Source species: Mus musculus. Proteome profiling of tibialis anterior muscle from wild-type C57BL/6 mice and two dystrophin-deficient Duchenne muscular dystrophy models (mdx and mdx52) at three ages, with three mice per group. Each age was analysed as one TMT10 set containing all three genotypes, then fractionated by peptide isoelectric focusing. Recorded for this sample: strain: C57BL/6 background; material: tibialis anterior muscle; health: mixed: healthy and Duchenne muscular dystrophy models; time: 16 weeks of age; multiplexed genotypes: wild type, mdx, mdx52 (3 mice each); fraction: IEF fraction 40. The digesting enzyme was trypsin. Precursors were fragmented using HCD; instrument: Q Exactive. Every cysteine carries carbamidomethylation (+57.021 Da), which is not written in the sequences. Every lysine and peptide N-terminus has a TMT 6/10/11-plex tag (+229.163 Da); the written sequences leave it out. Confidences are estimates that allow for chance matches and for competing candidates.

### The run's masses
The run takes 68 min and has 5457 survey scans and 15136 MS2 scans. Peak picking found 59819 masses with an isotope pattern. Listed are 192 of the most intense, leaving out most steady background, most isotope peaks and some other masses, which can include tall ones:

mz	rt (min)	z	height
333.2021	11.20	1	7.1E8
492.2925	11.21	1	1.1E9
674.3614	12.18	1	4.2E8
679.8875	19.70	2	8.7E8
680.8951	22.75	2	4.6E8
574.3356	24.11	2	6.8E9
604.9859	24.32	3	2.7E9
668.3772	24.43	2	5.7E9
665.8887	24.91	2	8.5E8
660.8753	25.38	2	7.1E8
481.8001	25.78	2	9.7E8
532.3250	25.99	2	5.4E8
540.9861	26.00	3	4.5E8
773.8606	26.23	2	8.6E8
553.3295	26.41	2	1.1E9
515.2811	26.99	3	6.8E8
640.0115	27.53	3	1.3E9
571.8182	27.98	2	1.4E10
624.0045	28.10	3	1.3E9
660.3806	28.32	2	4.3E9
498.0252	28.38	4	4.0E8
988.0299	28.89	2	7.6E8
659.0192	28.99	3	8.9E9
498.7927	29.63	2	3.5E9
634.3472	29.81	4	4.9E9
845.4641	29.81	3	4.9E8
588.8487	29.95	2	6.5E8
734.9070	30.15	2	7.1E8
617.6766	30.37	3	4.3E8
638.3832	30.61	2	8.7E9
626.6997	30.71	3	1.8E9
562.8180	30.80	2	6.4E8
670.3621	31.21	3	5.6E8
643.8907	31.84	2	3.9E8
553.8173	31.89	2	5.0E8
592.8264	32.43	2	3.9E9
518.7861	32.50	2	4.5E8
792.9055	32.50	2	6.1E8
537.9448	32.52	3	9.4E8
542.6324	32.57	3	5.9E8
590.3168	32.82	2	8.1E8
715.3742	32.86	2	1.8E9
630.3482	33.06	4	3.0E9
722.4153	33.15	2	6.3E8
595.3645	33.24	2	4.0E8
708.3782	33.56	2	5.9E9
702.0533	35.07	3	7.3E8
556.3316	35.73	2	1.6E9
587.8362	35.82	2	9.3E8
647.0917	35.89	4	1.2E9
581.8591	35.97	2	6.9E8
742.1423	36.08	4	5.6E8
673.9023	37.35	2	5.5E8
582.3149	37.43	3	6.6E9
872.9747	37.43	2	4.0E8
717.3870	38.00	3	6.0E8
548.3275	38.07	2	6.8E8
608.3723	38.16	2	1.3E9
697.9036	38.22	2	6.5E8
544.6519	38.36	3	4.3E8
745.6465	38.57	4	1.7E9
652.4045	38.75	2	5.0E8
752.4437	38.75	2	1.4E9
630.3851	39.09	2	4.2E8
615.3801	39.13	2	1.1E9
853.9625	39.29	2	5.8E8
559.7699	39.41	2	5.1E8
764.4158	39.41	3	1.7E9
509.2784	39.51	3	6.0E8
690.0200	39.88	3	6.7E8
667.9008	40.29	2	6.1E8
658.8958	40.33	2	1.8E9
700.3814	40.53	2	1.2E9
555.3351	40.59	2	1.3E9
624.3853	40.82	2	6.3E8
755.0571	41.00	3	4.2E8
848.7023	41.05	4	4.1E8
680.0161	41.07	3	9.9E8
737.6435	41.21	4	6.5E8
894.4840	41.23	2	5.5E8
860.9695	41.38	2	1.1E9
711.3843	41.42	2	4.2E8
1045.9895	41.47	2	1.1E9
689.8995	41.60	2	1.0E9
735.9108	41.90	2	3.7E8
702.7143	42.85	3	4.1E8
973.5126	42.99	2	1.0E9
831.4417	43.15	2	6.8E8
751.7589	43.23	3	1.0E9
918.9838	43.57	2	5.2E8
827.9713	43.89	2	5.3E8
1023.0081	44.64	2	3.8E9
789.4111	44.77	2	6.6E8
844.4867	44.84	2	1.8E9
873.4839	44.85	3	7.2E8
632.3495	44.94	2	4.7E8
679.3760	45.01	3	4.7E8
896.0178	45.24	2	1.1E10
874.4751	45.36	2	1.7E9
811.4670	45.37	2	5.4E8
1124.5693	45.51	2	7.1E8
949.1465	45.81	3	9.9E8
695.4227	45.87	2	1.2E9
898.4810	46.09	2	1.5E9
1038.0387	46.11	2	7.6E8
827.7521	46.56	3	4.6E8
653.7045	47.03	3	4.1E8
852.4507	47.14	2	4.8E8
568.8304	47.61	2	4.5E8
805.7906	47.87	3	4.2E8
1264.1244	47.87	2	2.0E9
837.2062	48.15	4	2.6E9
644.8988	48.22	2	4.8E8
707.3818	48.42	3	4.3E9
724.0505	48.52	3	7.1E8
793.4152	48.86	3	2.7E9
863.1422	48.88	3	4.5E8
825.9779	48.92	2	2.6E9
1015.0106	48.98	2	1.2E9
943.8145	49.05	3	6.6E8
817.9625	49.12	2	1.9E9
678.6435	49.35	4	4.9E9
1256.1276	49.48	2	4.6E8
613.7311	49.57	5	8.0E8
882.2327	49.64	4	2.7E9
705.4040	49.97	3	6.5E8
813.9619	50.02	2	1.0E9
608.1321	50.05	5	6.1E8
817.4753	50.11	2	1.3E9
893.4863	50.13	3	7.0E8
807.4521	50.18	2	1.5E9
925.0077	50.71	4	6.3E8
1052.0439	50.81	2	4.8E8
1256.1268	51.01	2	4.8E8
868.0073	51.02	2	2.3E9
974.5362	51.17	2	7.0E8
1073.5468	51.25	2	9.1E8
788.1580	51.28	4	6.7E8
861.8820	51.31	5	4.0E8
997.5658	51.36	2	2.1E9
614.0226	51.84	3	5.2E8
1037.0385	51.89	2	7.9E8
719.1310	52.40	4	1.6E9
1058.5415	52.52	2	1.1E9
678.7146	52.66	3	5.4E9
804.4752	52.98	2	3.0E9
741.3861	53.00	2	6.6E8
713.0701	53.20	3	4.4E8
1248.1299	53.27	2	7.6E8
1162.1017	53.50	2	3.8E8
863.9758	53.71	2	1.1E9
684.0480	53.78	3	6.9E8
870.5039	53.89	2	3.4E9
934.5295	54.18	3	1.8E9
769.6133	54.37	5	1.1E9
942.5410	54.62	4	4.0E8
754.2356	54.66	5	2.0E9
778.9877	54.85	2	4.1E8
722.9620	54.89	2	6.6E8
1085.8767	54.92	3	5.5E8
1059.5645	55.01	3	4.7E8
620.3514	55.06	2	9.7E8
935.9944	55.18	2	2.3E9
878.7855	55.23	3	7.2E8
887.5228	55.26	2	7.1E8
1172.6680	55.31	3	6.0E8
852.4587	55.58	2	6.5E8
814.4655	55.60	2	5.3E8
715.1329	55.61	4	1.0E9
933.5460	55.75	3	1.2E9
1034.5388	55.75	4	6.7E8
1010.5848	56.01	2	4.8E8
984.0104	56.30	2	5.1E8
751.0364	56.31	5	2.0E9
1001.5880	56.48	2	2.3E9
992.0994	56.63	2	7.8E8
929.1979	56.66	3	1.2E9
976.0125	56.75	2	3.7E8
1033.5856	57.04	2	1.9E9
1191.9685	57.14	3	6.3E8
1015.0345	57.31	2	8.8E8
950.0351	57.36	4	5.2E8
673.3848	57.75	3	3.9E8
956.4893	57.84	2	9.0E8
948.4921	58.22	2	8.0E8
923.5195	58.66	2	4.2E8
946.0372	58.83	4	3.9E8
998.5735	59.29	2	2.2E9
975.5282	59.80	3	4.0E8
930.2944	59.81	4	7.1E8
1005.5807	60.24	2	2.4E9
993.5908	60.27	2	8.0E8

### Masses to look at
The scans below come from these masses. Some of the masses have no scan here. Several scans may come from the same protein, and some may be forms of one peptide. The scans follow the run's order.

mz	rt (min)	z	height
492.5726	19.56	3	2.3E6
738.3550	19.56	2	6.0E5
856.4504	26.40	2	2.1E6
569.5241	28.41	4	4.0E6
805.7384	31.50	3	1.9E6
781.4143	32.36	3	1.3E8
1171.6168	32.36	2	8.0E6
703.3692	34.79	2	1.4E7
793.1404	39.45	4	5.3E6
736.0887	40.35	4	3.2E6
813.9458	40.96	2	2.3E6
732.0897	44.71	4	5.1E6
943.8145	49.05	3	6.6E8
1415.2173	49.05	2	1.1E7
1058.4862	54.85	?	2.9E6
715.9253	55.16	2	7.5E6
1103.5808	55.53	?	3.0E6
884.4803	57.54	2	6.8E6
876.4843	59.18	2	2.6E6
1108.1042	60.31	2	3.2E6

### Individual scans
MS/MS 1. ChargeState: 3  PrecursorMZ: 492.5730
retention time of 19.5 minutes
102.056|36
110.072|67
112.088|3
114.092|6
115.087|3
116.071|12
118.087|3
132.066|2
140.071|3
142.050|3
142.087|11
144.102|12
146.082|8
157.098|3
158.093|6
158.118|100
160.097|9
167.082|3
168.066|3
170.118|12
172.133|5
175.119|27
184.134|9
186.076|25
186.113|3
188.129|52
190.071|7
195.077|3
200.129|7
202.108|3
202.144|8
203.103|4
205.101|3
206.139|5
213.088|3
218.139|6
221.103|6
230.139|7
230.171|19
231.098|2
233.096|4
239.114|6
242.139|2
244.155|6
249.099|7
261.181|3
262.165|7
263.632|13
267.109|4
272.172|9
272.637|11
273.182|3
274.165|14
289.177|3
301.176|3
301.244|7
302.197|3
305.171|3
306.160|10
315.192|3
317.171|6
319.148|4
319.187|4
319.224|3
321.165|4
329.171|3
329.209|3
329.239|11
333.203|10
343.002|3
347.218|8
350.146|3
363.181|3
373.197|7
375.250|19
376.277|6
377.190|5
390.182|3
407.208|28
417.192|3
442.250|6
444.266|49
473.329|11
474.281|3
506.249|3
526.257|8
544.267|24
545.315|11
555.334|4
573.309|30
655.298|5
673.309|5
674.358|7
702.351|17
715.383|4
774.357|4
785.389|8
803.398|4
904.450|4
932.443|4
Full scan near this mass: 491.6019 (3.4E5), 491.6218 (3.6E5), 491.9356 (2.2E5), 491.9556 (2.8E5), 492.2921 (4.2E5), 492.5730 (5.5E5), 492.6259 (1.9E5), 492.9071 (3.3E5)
Proposed peptide: VDEETEHTMR
Certainty: 99%
Explained peaks:
175.119 y1
306.160 y2
407.208 y3
544.267 y4
272.637 y4++
673.309 y5
774.357 y6
329.239 b1
444.266 b2
573.309 b3
702.351 b4
803.398 b5
932.443 b6
158.093 y1-NH3
390.182 y3-NH3
526.257 y4-H2O
263.632 y4-H2O++
655.298 y5-H2O
785.389 b5-H2O
301.244 a1
545.315 a3
674.358 a4
904.450 a6
102.056 immonium E
110.072 immonium H
112.088 immonium R-NH3
230.171 cleaved tag

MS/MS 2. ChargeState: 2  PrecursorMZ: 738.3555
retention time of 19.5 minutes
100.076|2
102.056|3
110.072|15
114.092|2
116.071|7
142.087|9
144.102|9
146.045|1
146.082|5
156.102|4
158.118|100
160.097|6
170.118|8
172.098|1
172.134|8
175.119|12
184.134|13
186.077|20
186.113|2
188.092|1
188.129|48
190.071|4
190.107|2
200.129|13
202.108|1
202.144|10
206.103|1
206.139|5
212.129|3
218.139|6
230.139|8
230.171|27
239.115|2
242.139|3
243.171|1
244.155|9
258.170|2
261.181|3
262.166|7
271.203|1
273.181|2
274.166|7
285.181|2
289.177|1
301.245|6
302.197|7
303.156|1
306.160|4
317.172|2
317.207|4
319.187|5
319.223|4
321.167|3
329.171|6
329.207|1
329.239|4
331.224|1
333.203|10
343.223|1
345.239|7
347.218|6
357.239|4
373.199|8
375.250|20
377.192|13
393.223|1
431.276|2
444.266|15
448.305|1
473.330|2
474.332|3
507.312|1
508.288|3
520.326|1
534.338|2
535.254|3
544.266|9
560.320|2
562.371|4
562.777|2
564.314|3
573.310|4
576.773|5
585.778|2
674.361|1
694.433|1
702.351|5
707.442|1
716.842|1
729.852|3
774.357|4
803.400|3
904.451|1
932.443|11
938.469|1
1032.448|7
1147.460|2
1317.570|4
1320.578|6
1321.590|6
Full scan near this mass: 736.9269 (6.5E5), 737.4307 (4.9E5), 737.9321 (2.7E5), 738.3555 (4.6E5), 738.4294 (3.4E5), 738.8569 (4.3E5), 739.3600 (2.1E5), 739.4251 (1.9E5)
The same neutral mass as scan 1, in a different charge state and at about the same time. Shared peaks include that scan's b3, b4, b5, b6, y1, y2, y4 and y6.
Proposed peptide: VDEETEHTMR
Certainty: 99%
Explained peaks:
175.119 y1
306.160 y2
544.266 y4
774.357 y6
1032.448 y8
1147.460 y9
329.239 b1
444.266 b2
573.310 b3
702.351 b4
803.400 b5
932.443 b6
535.254 b7++
585.778 b8++
576.773 b8-H2O++
301.245 a1
674.361 a4
904.451 a6
102.056 immonium E
110.072 immonium H
230.171 cleaved tag

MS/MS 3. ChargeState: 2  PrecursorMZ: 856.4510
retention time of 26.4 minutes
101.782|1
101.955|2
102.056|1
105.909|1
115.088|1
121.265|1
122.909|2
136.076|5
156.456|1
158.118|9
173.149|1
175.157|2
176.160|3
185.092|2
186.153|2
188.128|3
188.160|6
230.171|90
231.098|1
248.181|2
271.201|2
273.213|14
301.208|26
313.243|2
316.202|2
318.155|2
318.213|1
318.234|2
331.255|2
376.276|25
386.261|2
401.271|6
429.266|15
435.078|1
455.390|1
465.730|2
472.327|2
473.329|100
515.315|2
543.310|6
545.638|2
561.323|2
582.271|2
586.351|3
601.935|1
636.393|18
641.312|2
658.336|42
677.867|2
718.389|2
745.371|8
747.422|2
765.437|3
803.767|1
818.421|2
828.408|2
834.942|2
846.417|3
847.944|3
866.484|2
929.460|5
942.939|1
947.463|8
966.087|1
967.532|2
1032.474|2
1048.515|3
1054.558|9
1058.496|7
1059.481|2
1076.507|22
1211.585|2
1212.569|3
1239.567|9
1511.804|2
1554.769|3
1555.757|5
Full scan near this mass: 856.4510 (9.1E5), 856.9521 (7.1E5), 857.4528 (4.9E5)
Proposed peptide: AQNDSTTEYPK
Certainty: 99%
Explained peaks:
376.276 y1
473.329 y2
636.393 y3
765.437 y4
866.484 y5
967.532 y6
1054.558 y7
301.208 b1
429.266 b2
543.310 b3
658.336 b4
745.371 b5
846.417 b6
947.463 b7
1076.507 b8
1239.567 b9
747.422 y4-H2O
641.312 b4-NH3
828.408 b6-H2O
929.460 b7-H2O
1058.496 b8-H2O
1059.481 b8-NH3
273.213 a1
401.271 a2
515.315 a3
818.421 a6
1048.515 a8
847.944 precursor-NH3++
231.098 int(TE)
102.056 immonium E
136.076 immonium Y
230.171 cleaved tag

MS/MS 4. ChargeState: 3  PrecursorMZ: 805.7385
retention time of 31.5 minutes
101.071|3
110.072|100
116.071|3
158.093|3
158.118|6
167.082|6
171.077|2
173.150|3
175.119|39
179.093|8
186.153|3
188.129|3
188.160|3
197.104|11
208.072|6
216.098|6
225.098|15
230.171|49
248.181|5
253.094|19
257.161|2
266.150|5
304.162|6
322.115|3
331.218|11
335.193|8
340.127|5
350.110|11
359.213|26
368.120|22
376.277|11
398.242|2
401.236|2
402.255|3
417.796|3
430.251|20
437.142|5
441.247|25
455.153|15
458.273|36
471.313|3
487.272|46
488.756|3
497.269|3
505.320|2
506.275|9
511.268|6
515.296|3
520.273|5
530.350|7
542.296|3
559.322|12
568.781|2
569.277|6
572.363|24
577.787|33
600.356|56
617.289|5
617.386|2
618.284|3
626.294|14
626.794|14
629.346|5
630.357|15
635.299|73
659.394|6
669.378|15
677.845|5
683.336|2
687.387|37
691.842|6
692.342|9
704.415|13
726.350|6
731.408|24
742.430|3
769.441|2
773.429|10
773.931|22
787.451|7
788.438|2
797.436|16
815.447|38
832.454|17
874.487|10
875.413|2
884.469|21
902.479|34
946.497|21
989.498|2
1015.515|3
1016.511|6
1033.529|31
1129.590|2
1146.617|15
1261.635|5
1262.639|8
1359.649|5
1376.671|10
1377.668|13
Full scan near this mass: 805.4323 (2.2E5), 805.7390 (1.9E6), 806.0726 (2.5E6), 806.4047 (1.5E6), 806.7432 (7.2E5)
Proposed peptide: EAGLSQSHDDLSNTTATPSVR
Certainty: 99%
Explained peaks:
175.119 y1
458.273 y4
559.322 y5
630.357 y6
731.408 y7
832.454 y8
946.497 y9
1033.529 y10
1146.617 y11
1261.635 y12
1376.671 y13
359.213 b1
430.251 b2
487.272 b3
600.356 b4
687.387 b5
815.447 b6
902.479 b7
520.273 b8++
577.787 b9++
635.299 b10++
691.842 b11++
158.093 y1-NH3
257.161 y2-NH3
441.247 y4-NH3
542.296 y5-NH3
1015.515 y10-H2O
1016.511 y10-NH3
1129.590 y11-NH3
1359.649 y13-NH3
669.378 b5-H2O
797.436 b6-H2O
884.469 b7-H2O
511.268 b8-H2O++
568.781 b9-H2O++
569.277 b9-NH3++
626.294 b10-H2O++
683.336 b11-NH3++
726.350 b12-H2O++
331.218 a1
402.255 a2
572.363 a4
659.394 a5
787.451 a6
874.487 a7
197.104 int(SH-CO)
216.098 int(SQ)
225.098 int(SH)
253.094 int(HD)
322.115 int(SHD-H2O)
340.127 int(SHD)
368.120 int(HDD)
455.153 int(SHDD)
101.071 immonium Q
110.072 immonium H
230.171 cleaved tag
626.794 b10-H2O++ isotope
692.342 b11++ isotope
1377.668 y13 isotope

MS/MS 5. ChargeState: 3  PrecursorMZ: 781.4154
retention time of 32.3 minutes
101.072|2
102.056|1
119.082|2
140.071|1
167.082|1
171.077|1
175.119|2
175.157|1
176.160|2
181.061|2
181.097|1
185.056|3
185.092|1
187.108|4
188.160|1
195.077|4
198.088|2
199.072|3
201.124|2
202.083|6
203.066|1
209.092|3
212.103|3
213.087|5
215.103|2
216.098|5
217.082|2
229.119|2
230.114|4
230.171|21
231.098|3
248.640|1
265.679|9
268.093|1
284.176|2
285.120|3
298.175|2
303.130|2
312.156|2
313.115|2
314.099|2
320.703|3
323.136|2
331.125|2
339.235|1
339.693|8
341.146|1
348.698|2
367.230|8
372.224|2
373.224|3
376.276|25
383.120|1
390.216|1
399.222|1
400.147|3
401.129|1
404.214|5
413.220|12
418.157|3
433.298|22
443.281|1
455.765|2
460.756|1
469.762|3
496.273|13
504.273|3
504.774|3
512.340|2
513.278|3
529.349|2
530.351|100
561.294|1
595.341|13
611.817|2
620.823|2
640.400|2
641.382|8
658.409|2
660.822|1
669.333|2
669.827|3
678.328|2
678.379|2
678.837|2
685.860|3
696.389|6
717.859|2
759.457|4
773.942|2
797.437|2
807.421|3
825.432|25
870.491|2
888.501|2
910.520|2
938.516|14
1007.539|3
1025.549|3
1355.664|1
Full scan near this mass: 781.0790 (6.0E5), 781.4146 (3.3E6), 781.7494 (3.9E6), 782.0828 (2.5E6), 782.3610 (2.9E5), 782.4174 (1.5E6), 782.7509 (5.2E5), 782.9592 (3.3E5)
Proposed peptide: HEVTEISNTDVETQPGK
Certainty: 99%
Explained peaks:
376.276 y1
433.298 y2
530.351 y3
265.679 y3++
658.409 y4
759.457 y5
888.501 y6
367.230 b1
496.273 b2
248.640 b2++
595.341 b3
298.175 b3++
696.389 b4
348.698 b4++
825.432 b5
413.220 b5++
938.516 b6
469.762 b6++
1025.549 b7
513.278 b7++
620.823 b9++
1355.664 b10
512.340 y3-H2O
640.400 y4-H2O
641.382 y4-NH3
870.491 y6-H2O
678.379 b4-H2O
339.693 b4-H2O++
807.421 b5-H2O
404.214 b5-H2O++
460.756 b6-H2O++
1007.539 b7-H2O
504.273 b7-H2O++
561.294 b8-H2O++
611.817 b9-H2O++
669.333 b10-H2O++
669.827 b10-NH3++
339.235 a1
797.437 a5
910.520 a6
187.108 int(DV-CO)
198.088 int(NT-H2O)
199.072 int(TD-H2O)
201.124 int(VT)
202.083 int(SN)
212.103 int(TQ-H2O)
213.087 int(TE-H2O)
215.103 int(DV)
216.098 int(NT)
217.082 int(TD)
229.119 int(EV)
230.114 int(TQ)
231.098 int(TE)
285.120 int(SNT-H2O)
303.130 int(SNT)
313.115 int(NTD-H2O)
331.125 int(NTD)
418.157 int(SNTD)
101.072 immonium Q
102.056 immonium E
230.171 cleaved tag
504.774 b7-H2O++ isotope

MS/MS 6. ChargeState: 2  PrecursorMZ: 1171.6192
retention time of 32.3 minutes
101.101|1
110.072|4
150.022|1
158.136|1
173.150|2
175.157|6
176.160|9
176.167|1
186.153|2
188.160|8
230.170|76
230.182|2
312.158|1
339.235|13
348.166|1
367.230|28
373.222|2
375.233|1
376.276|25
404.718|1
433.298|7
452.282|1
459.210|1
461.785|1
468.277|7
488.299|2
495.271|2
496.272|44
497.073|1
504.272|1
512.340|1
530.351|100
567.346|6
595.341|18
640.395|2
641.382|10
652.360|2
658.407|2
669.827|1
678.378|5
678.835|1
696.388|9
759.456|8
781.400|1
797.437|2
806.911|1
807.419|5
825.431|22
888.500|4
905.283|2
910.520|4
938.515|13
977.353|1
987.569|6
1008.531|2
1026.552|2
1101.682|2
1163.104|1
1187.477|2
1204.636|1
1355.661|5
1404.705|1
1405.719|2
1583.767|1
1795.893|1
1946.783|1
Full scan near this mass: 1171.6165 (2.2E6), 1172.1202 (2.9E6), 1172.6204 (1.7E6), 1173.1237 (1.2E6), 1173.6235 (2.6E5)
Same neutral mass as scan 5, in a different charge state and at about the same time. Shared peaks include that scan's b6, b10, y1, y2, y3, y4, y5 and y6.
Proposed peptide: HEVTEISNTDVETQPGK
Certainty: 99%
Explained peaks:
376.276 y1
433.298 y2
530.351 y3
658.407 y4
759.456 y5
888.500 y6
987.569 y7
367.230 b1
496.272 b2
595.341 b3
696.388 b4
825.431 b5
938.515 b6
1355.661 b10
1583.767 b12
512.340 y3-H2O
640.395 y4-H2O
641.382 y4-NH3
678.378 b4-H2O
807.419 b5-H2O
669.827 b10-NH3++
339.235 a1
468.277 a2
567.346 a3
797.437 a5
910.520 a6
1163.104 precursor-NH3++
459.210 int(EVTE)
110.072 immonium H
230.170 cleaved tag

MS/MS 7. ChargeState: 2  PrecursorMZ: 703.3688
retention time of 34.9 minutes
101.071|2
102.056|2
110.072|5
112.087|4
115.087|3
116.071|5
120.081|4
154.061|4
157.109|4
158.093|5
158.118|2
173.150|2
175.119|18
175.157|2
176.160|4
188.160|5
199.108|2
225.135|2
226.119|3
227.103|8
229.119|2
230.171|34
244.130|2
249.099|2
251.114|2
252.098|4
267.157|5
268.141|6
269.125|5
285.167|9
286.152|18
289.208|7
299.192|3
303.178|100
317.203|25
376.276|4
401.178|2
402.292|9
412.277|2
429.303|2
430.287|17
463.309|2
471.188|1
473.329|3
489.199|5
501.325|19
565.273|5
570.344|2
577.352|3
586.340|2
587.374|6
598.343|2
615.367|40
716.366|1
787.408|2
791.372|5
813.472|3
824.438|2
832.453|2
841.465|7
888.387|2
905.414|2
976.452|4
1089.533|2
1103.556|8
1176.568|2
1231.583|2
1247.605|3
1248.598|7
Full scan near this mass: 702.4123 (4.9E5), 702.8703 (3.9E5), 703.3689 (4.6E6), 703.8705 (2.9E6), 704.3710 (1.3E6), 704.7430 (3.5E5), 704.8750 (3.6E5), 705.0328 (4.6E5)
Proposed peptide: SIANPEFDQR
Certainty: 99%
Explained peaks:
175.119 y1
303.178 y2
565.273 y4
791.372 y6
905.414 y7
976.452 y8
1089.533 y9
317.203 b1
430.287 b2
501.325 b3
615.367 b4
841.465 b6
1103.556 b8
157.109 y1-H2O
158.093 y1-NH3
285.167 y2-H2O
286.152 y2-NH3
401.178 y3-NH3
888.387 y7-NH3
412.277 b2-H2O
598.343 b4-NH3
824.438 b6-NH3
289.208 a1
402.292 a2
473.329 a3
587.374 a4
813.472 a6
199.108 int(PE-CO)
227.103 int(PE)
489.199 int(PEFD)
101.071 immonium Q
102.056 immonium E
112.087 immonium R-NH3
120.081 immonium F
230.171 cleaved tag

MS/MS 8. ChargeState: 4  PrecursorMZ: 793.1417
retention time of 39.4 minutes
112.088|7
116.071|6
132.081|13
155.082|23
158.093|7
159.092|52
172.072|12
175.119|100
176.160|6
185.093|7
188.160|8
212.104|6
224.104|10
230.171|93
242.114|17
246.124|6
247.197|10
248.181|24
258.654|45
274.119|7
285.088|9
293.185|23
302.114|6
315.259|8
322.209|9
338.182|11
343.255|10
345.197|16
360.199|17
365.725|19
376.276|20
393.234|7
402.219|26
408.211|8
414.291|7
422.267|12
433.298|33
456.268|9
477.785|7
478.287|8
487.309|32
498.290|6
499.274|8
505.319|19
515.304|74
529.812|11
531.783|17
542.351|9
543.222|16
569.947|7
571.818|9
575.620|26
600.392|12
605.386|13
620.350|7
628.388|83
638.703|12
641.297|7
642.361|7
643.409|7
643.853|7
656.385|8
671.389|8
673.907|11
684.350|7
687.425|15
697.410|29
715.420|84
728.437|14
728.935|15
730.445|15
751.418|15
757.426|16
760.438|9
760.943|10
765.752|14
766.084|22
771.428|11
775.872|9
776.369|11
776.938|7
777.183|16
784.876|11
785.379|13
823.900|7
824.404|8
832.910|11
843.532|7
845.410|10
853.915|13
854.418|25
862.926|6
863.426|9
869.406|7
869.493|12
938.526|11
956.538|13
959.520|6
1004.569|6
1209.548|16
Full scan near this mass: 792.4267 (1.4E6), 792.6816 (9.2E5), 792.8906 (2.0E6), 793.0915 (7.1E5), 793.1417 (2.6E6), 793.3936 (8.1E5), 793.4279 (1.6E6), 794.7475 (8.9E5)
Proposed peptide: DGLLSPGSWN[+0.9840]GEPGGEGSRPATPSDGAGRR isolated at M+2
Certainty: 85%
Explained peaks:
175.119 y1
258.654 y5++
408.211 y8++
862.926 y18++
575.620 y18+++
345.197 b1
402.219 b2
515.304 b3
628.388 b4
715.420 b5
869.493 b7
158.093 y1-NH3
499.274 y5-NH3
853.915 y18-H2O++
854.418 y18-NH3++
697.410 b5-H2O
487.309 a3
600.392 a4
687.425 a5
155.082 int(PG)
185.093 int(SP)
212.104 int(PGG)
224.104 int(SPG-H2O)
242.114 int(SPG)
246.124 int(SW-CO)
274.119 int(SW)
302.114 int(WN[+0.9840])
543.222 int(PGSWN[+0.9840])
112.088 immonium R-NH3
159.092 immonium W
230.171 cleaved tag
863.426 y18++ isotope

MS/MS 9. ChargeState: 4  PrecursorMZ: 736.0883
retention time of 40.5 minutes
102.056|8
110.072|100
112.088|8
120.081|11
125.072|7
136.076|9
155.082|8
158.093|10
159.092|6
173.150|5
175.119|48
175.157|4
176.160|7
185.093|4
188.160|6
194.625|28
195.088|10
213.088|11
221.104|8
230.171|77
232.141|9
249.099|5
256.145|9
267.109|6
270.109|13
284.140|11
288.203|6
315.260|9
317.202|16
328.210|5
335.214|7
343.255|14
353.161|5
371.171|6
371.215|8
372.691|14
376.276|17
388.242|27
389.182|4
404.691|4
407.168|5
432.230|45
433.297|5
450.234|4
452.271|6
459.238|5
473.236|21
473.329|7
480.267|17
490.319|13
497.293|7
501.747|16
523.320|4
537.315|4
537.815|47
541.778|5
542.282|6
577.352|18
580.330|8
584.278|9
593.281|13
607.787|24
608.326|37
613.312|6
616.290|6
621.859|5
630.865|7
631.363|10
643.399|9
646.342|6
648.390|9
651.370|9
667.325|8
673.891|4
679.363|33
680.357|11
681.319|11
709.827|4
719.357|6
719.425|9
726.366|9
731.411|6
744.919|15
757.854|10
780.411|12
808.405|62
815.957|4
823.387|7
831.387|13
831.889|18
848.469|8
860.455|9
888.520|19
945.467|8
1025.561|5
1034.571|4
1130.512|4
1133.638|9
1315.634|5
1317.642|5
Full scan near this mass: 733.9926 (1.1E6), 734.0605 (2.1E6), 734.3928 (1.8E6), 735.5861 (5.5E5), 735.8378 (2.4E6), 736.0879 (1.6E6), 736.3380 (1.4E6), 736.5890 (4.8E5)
Proposed peptide: SYQAEHGPDFPWSVGEDM[+15.9949]SADGRR isolated at M+2
Certainty: 95%
Explained peaks:
175.119 y1
388.242 y3
194.625 y3++
404.691 y7++
317.202 b1
480.267 b2
608.326 b3
679.363 b4
808.405 b5
945.467 b6
473.236 b6++
501.747 b7++
607.787 b9++
681.319 b10++
158.093 y1-NH3
371.215 y3-NH3
372.691 y7-CH4SO++
452.271 a2
580.330 a3
651.370 a4
780.411 a5
270.109 int(GPD)
353.161 int(PWS-H2O)
371.171 int(PWS)
407.168 int(HGPD)
102.056 immonium E
110.072 immonium H
112.088 immonium R-NH3
120.081 immonium F
136.076 immonium Y
159.092 immonium W
230.171 cleaved tag

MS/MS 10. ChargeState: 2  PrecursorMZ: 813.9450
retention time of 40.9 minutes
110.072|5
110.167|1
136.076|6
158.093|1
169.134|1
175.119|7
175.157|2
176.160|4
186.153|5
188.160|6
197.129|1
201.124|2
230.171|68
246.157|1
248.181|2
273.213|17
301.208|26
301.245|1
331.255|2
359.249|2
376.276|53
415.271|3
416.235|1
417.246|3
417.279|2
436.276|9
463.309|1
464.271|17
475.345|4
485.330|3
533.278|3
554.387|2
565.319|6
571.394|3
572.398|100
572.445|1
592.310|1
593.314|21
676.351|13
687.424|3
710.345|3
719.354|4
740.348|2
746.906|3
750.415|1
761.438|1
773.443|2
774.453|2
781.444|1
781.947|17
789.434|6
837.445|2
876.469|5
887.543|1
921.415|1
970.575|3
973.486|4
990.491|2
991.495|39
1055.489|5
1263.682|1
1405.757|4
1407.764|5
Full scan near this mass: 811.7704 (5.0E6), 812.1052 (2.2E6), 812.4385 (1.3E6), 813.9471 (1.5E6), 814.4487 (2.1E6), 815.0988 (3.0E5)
Proposed peptide: AYEM[+15.9949]LSDPVK
Certainty: 99%
Explained peaks:
376.276 y1
475.345 y2
572.398 y3
687.424 y4
774.453 y5
887.543 y6
301.208 b1
464.271 b2
593.314 b3
740.348 b4
1055.489 b7
359.249 y1-NH3
554.387 y3-H2O
970.575 y7-CH4SO
676.351 b4-CH4SO
789.434 b5-CH4SO
876.469 b6-CH4SO
991.495 b7-CH4SO
273.213 a1
436.276 a2
565.319 a3
781.947 precursor-CH4SO++
169.134 int(PV-CO)
197.129 int(PV)
201.124 int(LS)
136.076 immonium Y
230.171 cleaved tag

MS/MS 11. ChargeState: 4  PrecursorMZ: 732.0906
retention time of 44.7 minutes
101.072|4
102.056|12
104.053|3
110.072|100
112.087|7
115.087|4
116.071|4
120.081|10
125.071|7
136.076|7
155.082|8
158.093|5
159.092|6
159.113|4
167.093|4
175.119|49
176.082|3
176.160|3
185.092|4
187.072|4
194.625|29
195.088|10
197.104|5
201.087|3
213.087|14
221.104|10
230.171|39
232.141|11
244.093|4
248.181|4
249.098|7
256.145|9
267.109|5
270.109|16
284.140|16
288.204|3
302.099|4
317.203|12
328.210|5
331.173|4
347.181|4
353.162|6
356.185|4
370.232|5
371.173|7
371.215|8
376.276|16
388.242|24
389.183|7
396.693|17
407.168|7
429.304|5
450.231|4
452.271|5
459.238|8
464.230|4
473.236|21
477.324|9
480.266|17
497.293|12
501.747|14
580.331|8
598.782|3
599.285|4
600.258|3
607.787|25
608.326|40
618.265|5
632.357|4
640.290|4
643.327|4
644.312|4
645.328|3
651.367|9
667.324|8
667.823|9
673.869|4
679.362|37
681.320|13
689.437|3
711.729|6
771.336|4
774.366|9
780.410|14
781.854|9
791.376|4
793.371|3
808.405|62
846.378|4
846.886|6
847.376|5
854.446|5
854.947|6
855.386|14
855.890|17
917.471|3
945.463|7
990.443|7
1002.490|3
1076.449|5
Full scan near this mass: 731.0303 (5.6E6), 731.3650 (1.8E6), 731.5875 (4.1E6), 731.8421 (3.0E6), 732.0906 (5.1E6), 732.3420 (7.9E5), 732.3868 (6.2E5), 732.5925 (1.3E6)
Proposed peptide: SYQAEHGPDFPWSVGEDMSADGRR isolated at M+2
Certainty: 99%
Explained peaks:
175.119 y1
388.242 y3
194.625 y3++
331.173 y6++
396.693 y7++
640.290 y12++
781.854 y14++
855.386 y15++
317.203 b1
480.266 b2
608.326 b3
679.362 b4
808.405 b5
945.463 b6
473.236 b6++
1002.490 b7
501.747 b7++
607.787 b9++
681.320 b10++
158.093 y1-NH3
370.232 y3-H2O
371.215 y3-NH3
643.327 y6-H2O
644.312 y6-NH3
774.366 y7-H2O
1076.449 y10-NH3
846.378 y15-H2O++
791.376 b5-NH3
464.230 b6-H2O++
598.782 b9-H2O++
452.271 a2
580.331 a3
651.367 a4
780.410 a5
917.471 a6
155.082 int(GP)
167.093 int(HG-CO)
185.092 int(PD-CO)
187.072 int(GE)
195.088 int(HG)
201.087 int(AE)
213.087 int(PD)
244.093 int(ADG)
249.098 int(EH-H2O)
256.145 int(PW-CO)
267.109 int(EH)
270.109 int(GPD)
284.140 int(PW)
302.099 int(GED)
353.162 int(PWS-H2O)
371.173 int(PWS)
407.168 int(HGPD)
101.072 immonium Q
102.056 immonium E
104.053 immonium M
110.072 immonium H
112.087 immonium R-NH3
120.081 immonium F
136.076 immonium Y
159.092 immonium W
230.171 cleaved tag
599.285 b9-H2O++ isotope
846.886 y15-H2O++ isotope
855.890 y15++ isotope

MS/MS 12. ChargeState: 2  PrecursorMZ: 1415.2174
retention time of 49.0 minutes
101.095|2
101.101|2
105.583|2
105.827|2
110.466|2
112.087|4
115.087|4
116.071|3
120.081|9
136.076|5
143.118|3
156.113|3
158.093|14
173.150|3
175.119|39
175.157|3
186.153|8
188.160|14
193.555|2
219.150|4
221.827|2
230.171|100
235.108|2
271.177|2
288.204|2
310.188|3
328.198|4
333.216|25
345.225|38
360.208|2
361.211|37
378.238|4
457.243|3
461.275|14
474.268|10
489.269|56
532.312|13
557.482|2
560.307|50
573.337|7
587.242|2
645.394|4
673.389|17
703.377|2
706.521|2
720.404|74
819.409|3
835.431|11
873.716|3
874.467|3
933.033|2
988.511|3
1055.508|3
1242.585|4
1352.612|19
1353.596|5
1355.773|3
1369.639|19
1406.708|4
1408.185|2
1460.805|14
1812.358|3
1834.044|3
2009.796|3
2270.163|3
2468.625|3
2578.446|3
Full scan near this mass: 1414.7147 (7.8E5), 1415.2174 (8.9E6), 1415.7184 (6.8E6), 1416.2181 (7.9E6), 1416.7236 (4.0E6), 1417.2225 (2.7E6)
Proposed peptide: MQAISNNKDQGGYEDFVEGLR
Certainty: 99%
Explained peaks:
175.119 y1
288.204 y2
345.225 y3
474.268 y4
573.337 y5
720.404 y6
835.431 y7
1369.639 y12
361.211 b1
489.269 b2
560.307 b3
673.389 b4
874.467 b6
988.511 b7
1460.805 b9
158.093 y1-NH3
271.177 y2-NH3
328.198 y3-NH3
457.243 y4-NH3
703.377 y6-NH3
1352.612 y12-NH3
333.216 a1
461.275 a2
532.312 a3
645.394 a4
1406.708 precursor-NH3++
112.087 immonium R-NH3
120.081 immonium F
136.076 immonium Y
230.171 cleaved tag

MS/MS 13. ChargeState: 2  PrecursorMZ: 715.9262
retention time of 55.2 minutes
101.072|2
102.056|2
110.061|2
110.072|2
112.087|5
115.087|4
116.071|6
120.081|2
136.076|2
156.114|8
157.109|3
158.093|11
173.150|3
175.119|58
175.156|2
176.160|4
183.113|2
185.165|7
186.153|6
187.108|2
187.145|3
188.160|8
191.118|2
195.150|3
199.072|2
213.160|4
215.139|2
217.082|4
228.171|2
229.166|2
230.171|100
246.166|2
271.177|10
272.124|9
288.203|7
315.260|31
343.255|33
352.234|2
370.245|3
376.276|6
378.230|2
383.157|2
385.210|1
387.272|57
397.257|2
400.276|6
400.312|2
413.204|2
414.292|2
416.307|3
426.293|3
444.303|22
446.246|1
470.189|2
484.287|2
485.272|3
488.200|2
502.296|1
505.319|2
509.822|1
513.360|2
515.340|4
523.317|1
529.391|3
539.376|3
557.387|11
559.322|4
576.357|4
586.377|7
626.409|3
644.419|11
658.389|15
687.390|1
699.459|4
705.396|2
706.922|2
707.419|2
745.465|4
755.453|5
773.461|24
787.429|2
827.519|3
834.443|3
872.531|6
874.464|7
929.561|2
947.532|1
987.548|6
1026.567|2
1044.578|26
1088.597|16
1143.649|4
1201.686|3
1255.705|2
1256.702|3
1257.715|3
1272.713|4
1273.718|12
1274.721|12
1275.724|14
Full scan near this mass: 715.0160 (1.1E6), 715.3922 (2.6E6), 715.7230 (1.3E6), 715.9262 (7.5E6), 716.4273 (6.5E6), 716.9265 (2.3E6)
Proposed peptide: ITLSQ[+0.9840]VGDVLR
Certainty: 99%
Explained peaks:
175.119 y1
288.203 y2
387.272 y3
502.296 y4
559.322 y5
658.389 y6
787.429 y7
874.464 y8
987.548 y9
1088.597 y10
343.255 b1
444.303 b2
557.387 b3
644.419 b4
773.461 b5
872.531 b6
1044.578 b8
1143.649 b9
157.109 y1-H2O
158.093 y1-NH3
271.177 y2-NH3
370.245 y3-NH3
484.287 y4-H2O
485.272 y4-NH3
385.210 y7-H2O++
426.293 b2-H2O
539.376 b3-H2O
626.409 b4-H2O
755.453 b5-H2O
1026.567 b8-H2O
315.260 a1
416.307 a2
529.391 a3
745.465 a5
706.922 precursor-H2O++
707.419 precursor-NH3++
185.165 int(VL-CO)
187.145 int(TL-CO)
199.072 int(SQ[+0.9840]-H2O)
213.160 int(VL)
215.139 int(TL)
217.082 int(SQ[+0.9840])
272.124 int(VGD)
112.087 immonium R-NH3
230.171 cleaved tag

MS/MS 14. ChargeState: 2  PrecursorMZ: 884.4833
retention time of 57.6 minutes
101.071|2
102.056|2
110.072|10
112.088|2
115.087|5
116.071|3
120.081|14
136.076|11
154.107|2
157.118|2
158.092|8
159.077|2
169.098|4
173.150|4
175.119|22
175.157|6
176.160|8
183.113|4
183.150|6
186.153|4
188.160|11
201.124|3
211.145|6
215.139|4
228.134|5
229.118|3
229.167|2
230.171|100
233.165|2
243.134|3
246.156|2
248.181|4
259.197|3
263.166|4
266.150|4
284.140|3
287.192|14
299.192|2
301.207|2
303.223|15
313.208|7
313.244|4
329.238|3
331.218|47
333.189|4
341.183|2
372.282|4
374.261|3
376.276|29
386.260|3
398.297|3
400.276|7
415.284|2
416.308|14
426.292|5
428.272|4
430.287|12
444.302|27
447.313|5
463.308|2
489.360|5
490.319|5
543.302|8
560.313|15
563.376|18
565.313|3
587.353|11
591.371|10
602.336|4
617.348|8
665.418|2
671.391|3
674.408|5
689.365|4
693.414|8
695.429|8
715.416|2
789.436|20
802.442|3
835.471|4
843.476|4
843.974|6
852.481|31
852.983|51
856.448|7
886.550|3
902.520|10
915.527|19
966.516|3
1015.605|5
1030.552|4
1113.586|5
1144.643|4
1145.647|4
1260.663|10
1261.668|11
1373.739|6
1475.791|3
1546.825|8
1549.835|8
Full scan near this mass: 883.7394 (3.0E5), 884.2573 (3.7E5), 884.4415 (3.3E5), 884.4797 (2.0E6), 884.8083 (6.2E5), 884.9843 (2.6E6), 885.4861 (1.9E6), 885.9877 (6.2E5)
Proposed peptide: TIFM[+15.9949]DLIEVQSAR
Certainty: 99%
Explained peaks:
175.119 y1
246.156 y2
333.189 y3
560.313 y5
689.365 y6
802.442 y7
915.527 y8
1030.552 y9
331.218 b1
444.302 b2
591.371 b3
966.516 b6
158.092 y1-NH3
1113.586 y10-CH4SO
1260.663 y11-CH4SO
1373.739 y12-CH4SO
426.292 b2-H2O
674.408 b4-CH4SO
789.436 b5-CH4SO
902.520 b6-CH4SO
1015.605 b7-CH4SO
1144.643 b8-CH4SO
303.223 a1
416.308 a2
563.376 a3
852.481 precursor-CH4SO++
101.071 immonium Q
102.056 immonium E
112.088 immonium R-NH3
120.081 immonium F
230.171 cleaved tag
852.983 precursor-CH4SO++ isotope
1145.647 b8-CH4SO isotope
1261.668 y11-CH4SO isotope

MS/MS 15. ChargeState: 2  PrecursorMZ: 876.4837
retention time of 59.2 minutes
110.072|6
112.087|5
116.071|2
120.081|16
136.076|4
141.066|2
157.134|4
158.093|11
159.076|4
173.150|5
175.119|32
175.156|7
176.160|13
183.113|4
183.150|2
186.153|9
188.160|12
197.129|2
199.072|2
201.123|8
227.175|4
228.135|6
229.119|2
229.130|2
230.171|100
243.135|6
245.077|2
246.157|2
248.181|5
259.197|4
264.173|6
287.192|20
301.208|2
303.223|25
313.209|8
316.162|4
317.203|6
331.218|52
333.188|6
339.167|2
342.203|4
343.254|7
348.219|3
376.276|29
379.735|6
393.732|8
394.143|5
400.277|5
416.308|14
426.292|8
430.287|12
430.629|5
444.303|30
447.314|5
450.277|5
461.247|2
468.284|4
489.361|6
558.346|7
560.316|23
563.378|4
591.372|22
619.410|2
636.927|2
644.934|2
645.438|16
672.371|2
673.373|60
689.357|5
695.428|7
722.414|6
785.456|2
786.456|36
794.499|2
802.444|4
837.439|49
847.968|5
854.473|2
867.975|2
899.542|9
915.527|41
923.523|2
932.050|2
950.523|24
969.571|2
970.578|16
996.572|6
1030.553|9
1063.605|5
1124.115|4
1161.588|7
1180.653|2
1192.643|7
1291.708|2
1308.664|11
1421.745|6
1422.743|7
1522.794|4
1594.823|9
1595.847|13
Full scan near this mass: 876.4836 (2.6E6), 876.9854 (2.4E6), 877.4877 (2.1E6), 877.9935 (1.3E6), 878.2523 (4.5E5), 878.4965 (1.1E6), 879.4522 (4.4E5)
Against scan 14, this peptide measures about 16.00 Da lighter. Recurring here: scan 14's y1, y2, y3, y5, y6, y7, y8 and y9. Shifted by that mass: scan 14's b6 to 950.523.
Proposed peptide: TIFMDLIEVQSAR
Certainty: 99%
Explained peaks:
175.119 y1
246.157 y2
333.188 y3
461.247 y4
560.316 y5
689.357 y6
802.444 y7
915.527 y8
1030.553 y9
1161.588 y10
1308.664 y11
1421.745 y12
331.218 b1
444.303 b2
591.372 b3
722.414 b4
837.439 b5
950.523 b6
1063.605 b7
1192.643 b8
1291.708 b9
158.093 y1-NH3
229.130 y2-NH3
316.162 y3-NH3
426.292 b2-H2O
303.223 a1
416.308 a2
563.378 a3
867.975 precursor-NH3++
141.066 int(SA-H2O)
159.076 int(SA)
201.123 int(DL-CO)
227.175 int(LI)
228.135 int(VQ)
229.119 int(DL)
243.135 int(IE)
342.203 int(DLI)
394.143 int(FMD)
112.087 immonium R-NH3
120.081 immonium F
230.171 cleaved tag
1422.743 y12 isotope

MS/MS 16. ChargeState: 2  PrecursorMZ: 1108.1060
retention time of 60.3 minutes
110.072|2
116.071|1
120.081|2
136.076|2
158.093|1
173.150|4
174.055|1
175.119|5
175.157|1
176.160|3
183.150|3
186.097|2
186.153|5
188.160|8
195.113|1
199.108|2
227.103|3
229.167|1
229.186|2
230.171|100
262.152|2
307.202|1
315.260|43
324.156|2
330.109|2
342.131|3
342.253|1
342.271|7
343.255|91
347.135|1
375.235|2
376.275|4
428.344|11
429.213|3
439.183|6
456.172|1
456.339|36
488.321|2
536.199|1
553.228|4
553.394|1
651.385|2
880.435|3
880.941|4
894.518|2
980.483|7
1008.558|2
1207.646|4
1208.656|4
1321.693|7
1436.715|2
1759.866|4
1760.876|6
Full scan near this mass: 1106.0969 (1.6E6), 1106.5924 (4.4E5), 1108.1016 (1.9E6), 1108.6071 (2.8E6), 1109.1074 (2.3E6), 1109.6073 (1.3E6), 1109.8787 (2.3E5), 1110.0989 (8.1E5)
Proposed peptide: LLPPEDNPLW[+31.9898]QYLLSR
Certainty: 85%
Explained peaks:
175.119 y1
262.152 y2
375.235 y3
488.321 y4
651.385 y5
1207.646 y9
1321.693 y10
1436.715 y11
1759.866 y14
880.435 y14++
343.255 b1
456.339 b2
553.394 b3
894.518 b6
1008.558 b7
158.093 y1-NH3
980.483 y7-NH3
315.260 a1
428.344 a2
195.113 int(PP)
199.108 int(PE-CO)
227.103 int(PE)
324.156 int(PPE)
342.131 int(PED)
347.135 int(W[+31.9898]Q)
429.213 int(PLW[+31.9898])
439.183 int(PPED)
456.172 int(PEDN)
553.228 int(PPEDN)
136.076 immonium Y
230.171 cleaved tag
880.941 y14++ isotope
1208.656 y9 isotope
1760.876 y14 isotope

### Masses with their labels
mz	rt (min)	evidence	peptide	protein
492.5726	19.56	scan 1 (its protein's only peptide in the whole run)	VDEETEHTMR	Col12a1 (rests on one peptide)
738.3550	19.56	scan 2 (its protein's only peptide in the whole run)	VDEETEHTMR	Col12a1 (rests on one peptide)
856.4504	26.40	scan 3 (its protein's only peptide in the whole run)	AQNDSTTEYPK	Alg14 (rests on one peptide)
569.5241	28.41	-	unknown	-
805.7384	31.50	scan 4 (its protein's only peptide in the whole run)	EAGLSQSHDDLSNTTATPSVR	C2cd2l (rests on one peptide)
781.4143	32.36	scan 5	HEVTEISNTDVETQPGK	Ahnak
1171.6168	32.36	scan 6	HEVTEISNTDVETQPGK	Ahnak
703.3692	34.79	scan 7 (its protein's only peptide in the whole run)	SIANPEFDQR	Itgb2 (rests on one peptide)
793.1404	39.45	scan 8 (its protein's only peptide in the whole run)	DGLLSPGSWN[+0.9840]GEPGGEGSRPATPSDGAGRR isolated at M+2	Jph2 (rests on one peptide)
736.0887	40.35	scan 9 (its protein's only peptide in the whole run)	SYQAEHGPDFPWSVGEDM[+15.9949]SADGRR isolated at M+2	Abhd16a (rests on one peptide)
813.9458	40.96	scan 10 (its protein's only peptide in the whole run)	AYEM[+15.9949]LSDPVK	Dnajc2 (rests on one peptide)
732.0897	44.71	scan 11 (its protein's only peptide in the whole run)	SYQAEHGPDFPWSVGEDMSADGRR isolated at M+2	Abhd16a (rests on one peptide)
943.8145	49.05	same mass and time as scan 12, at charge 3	MQAISNNKDQGGYEDFVEGLR	Myl1
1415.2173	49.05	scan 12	MQAISNNKDQGGYEDFVEGLR	Myl1
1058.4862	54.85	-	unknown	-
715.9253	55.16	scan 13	ITLSQ[+0.9840]VGDVLR	Myl1
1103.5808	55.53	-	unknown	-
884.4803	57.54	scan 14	TIFM[+15.9949]DLIEVQSAR	Acox3
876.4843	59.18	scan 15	TIFMDLIEVQSAR	Acox3
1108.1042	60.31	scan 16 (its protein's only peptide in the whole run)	LLPPEDNPLW[+31.9898]QYLLSR	Comtd1 (rests on one peptide)

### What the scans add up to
- Scans 12 and 13: 2 peptides of Myosin light chain 1/3, skeletal muscle isoform (Myl1, P05977). These scans cover residues 64-74 and 111-131 of its 188 residues.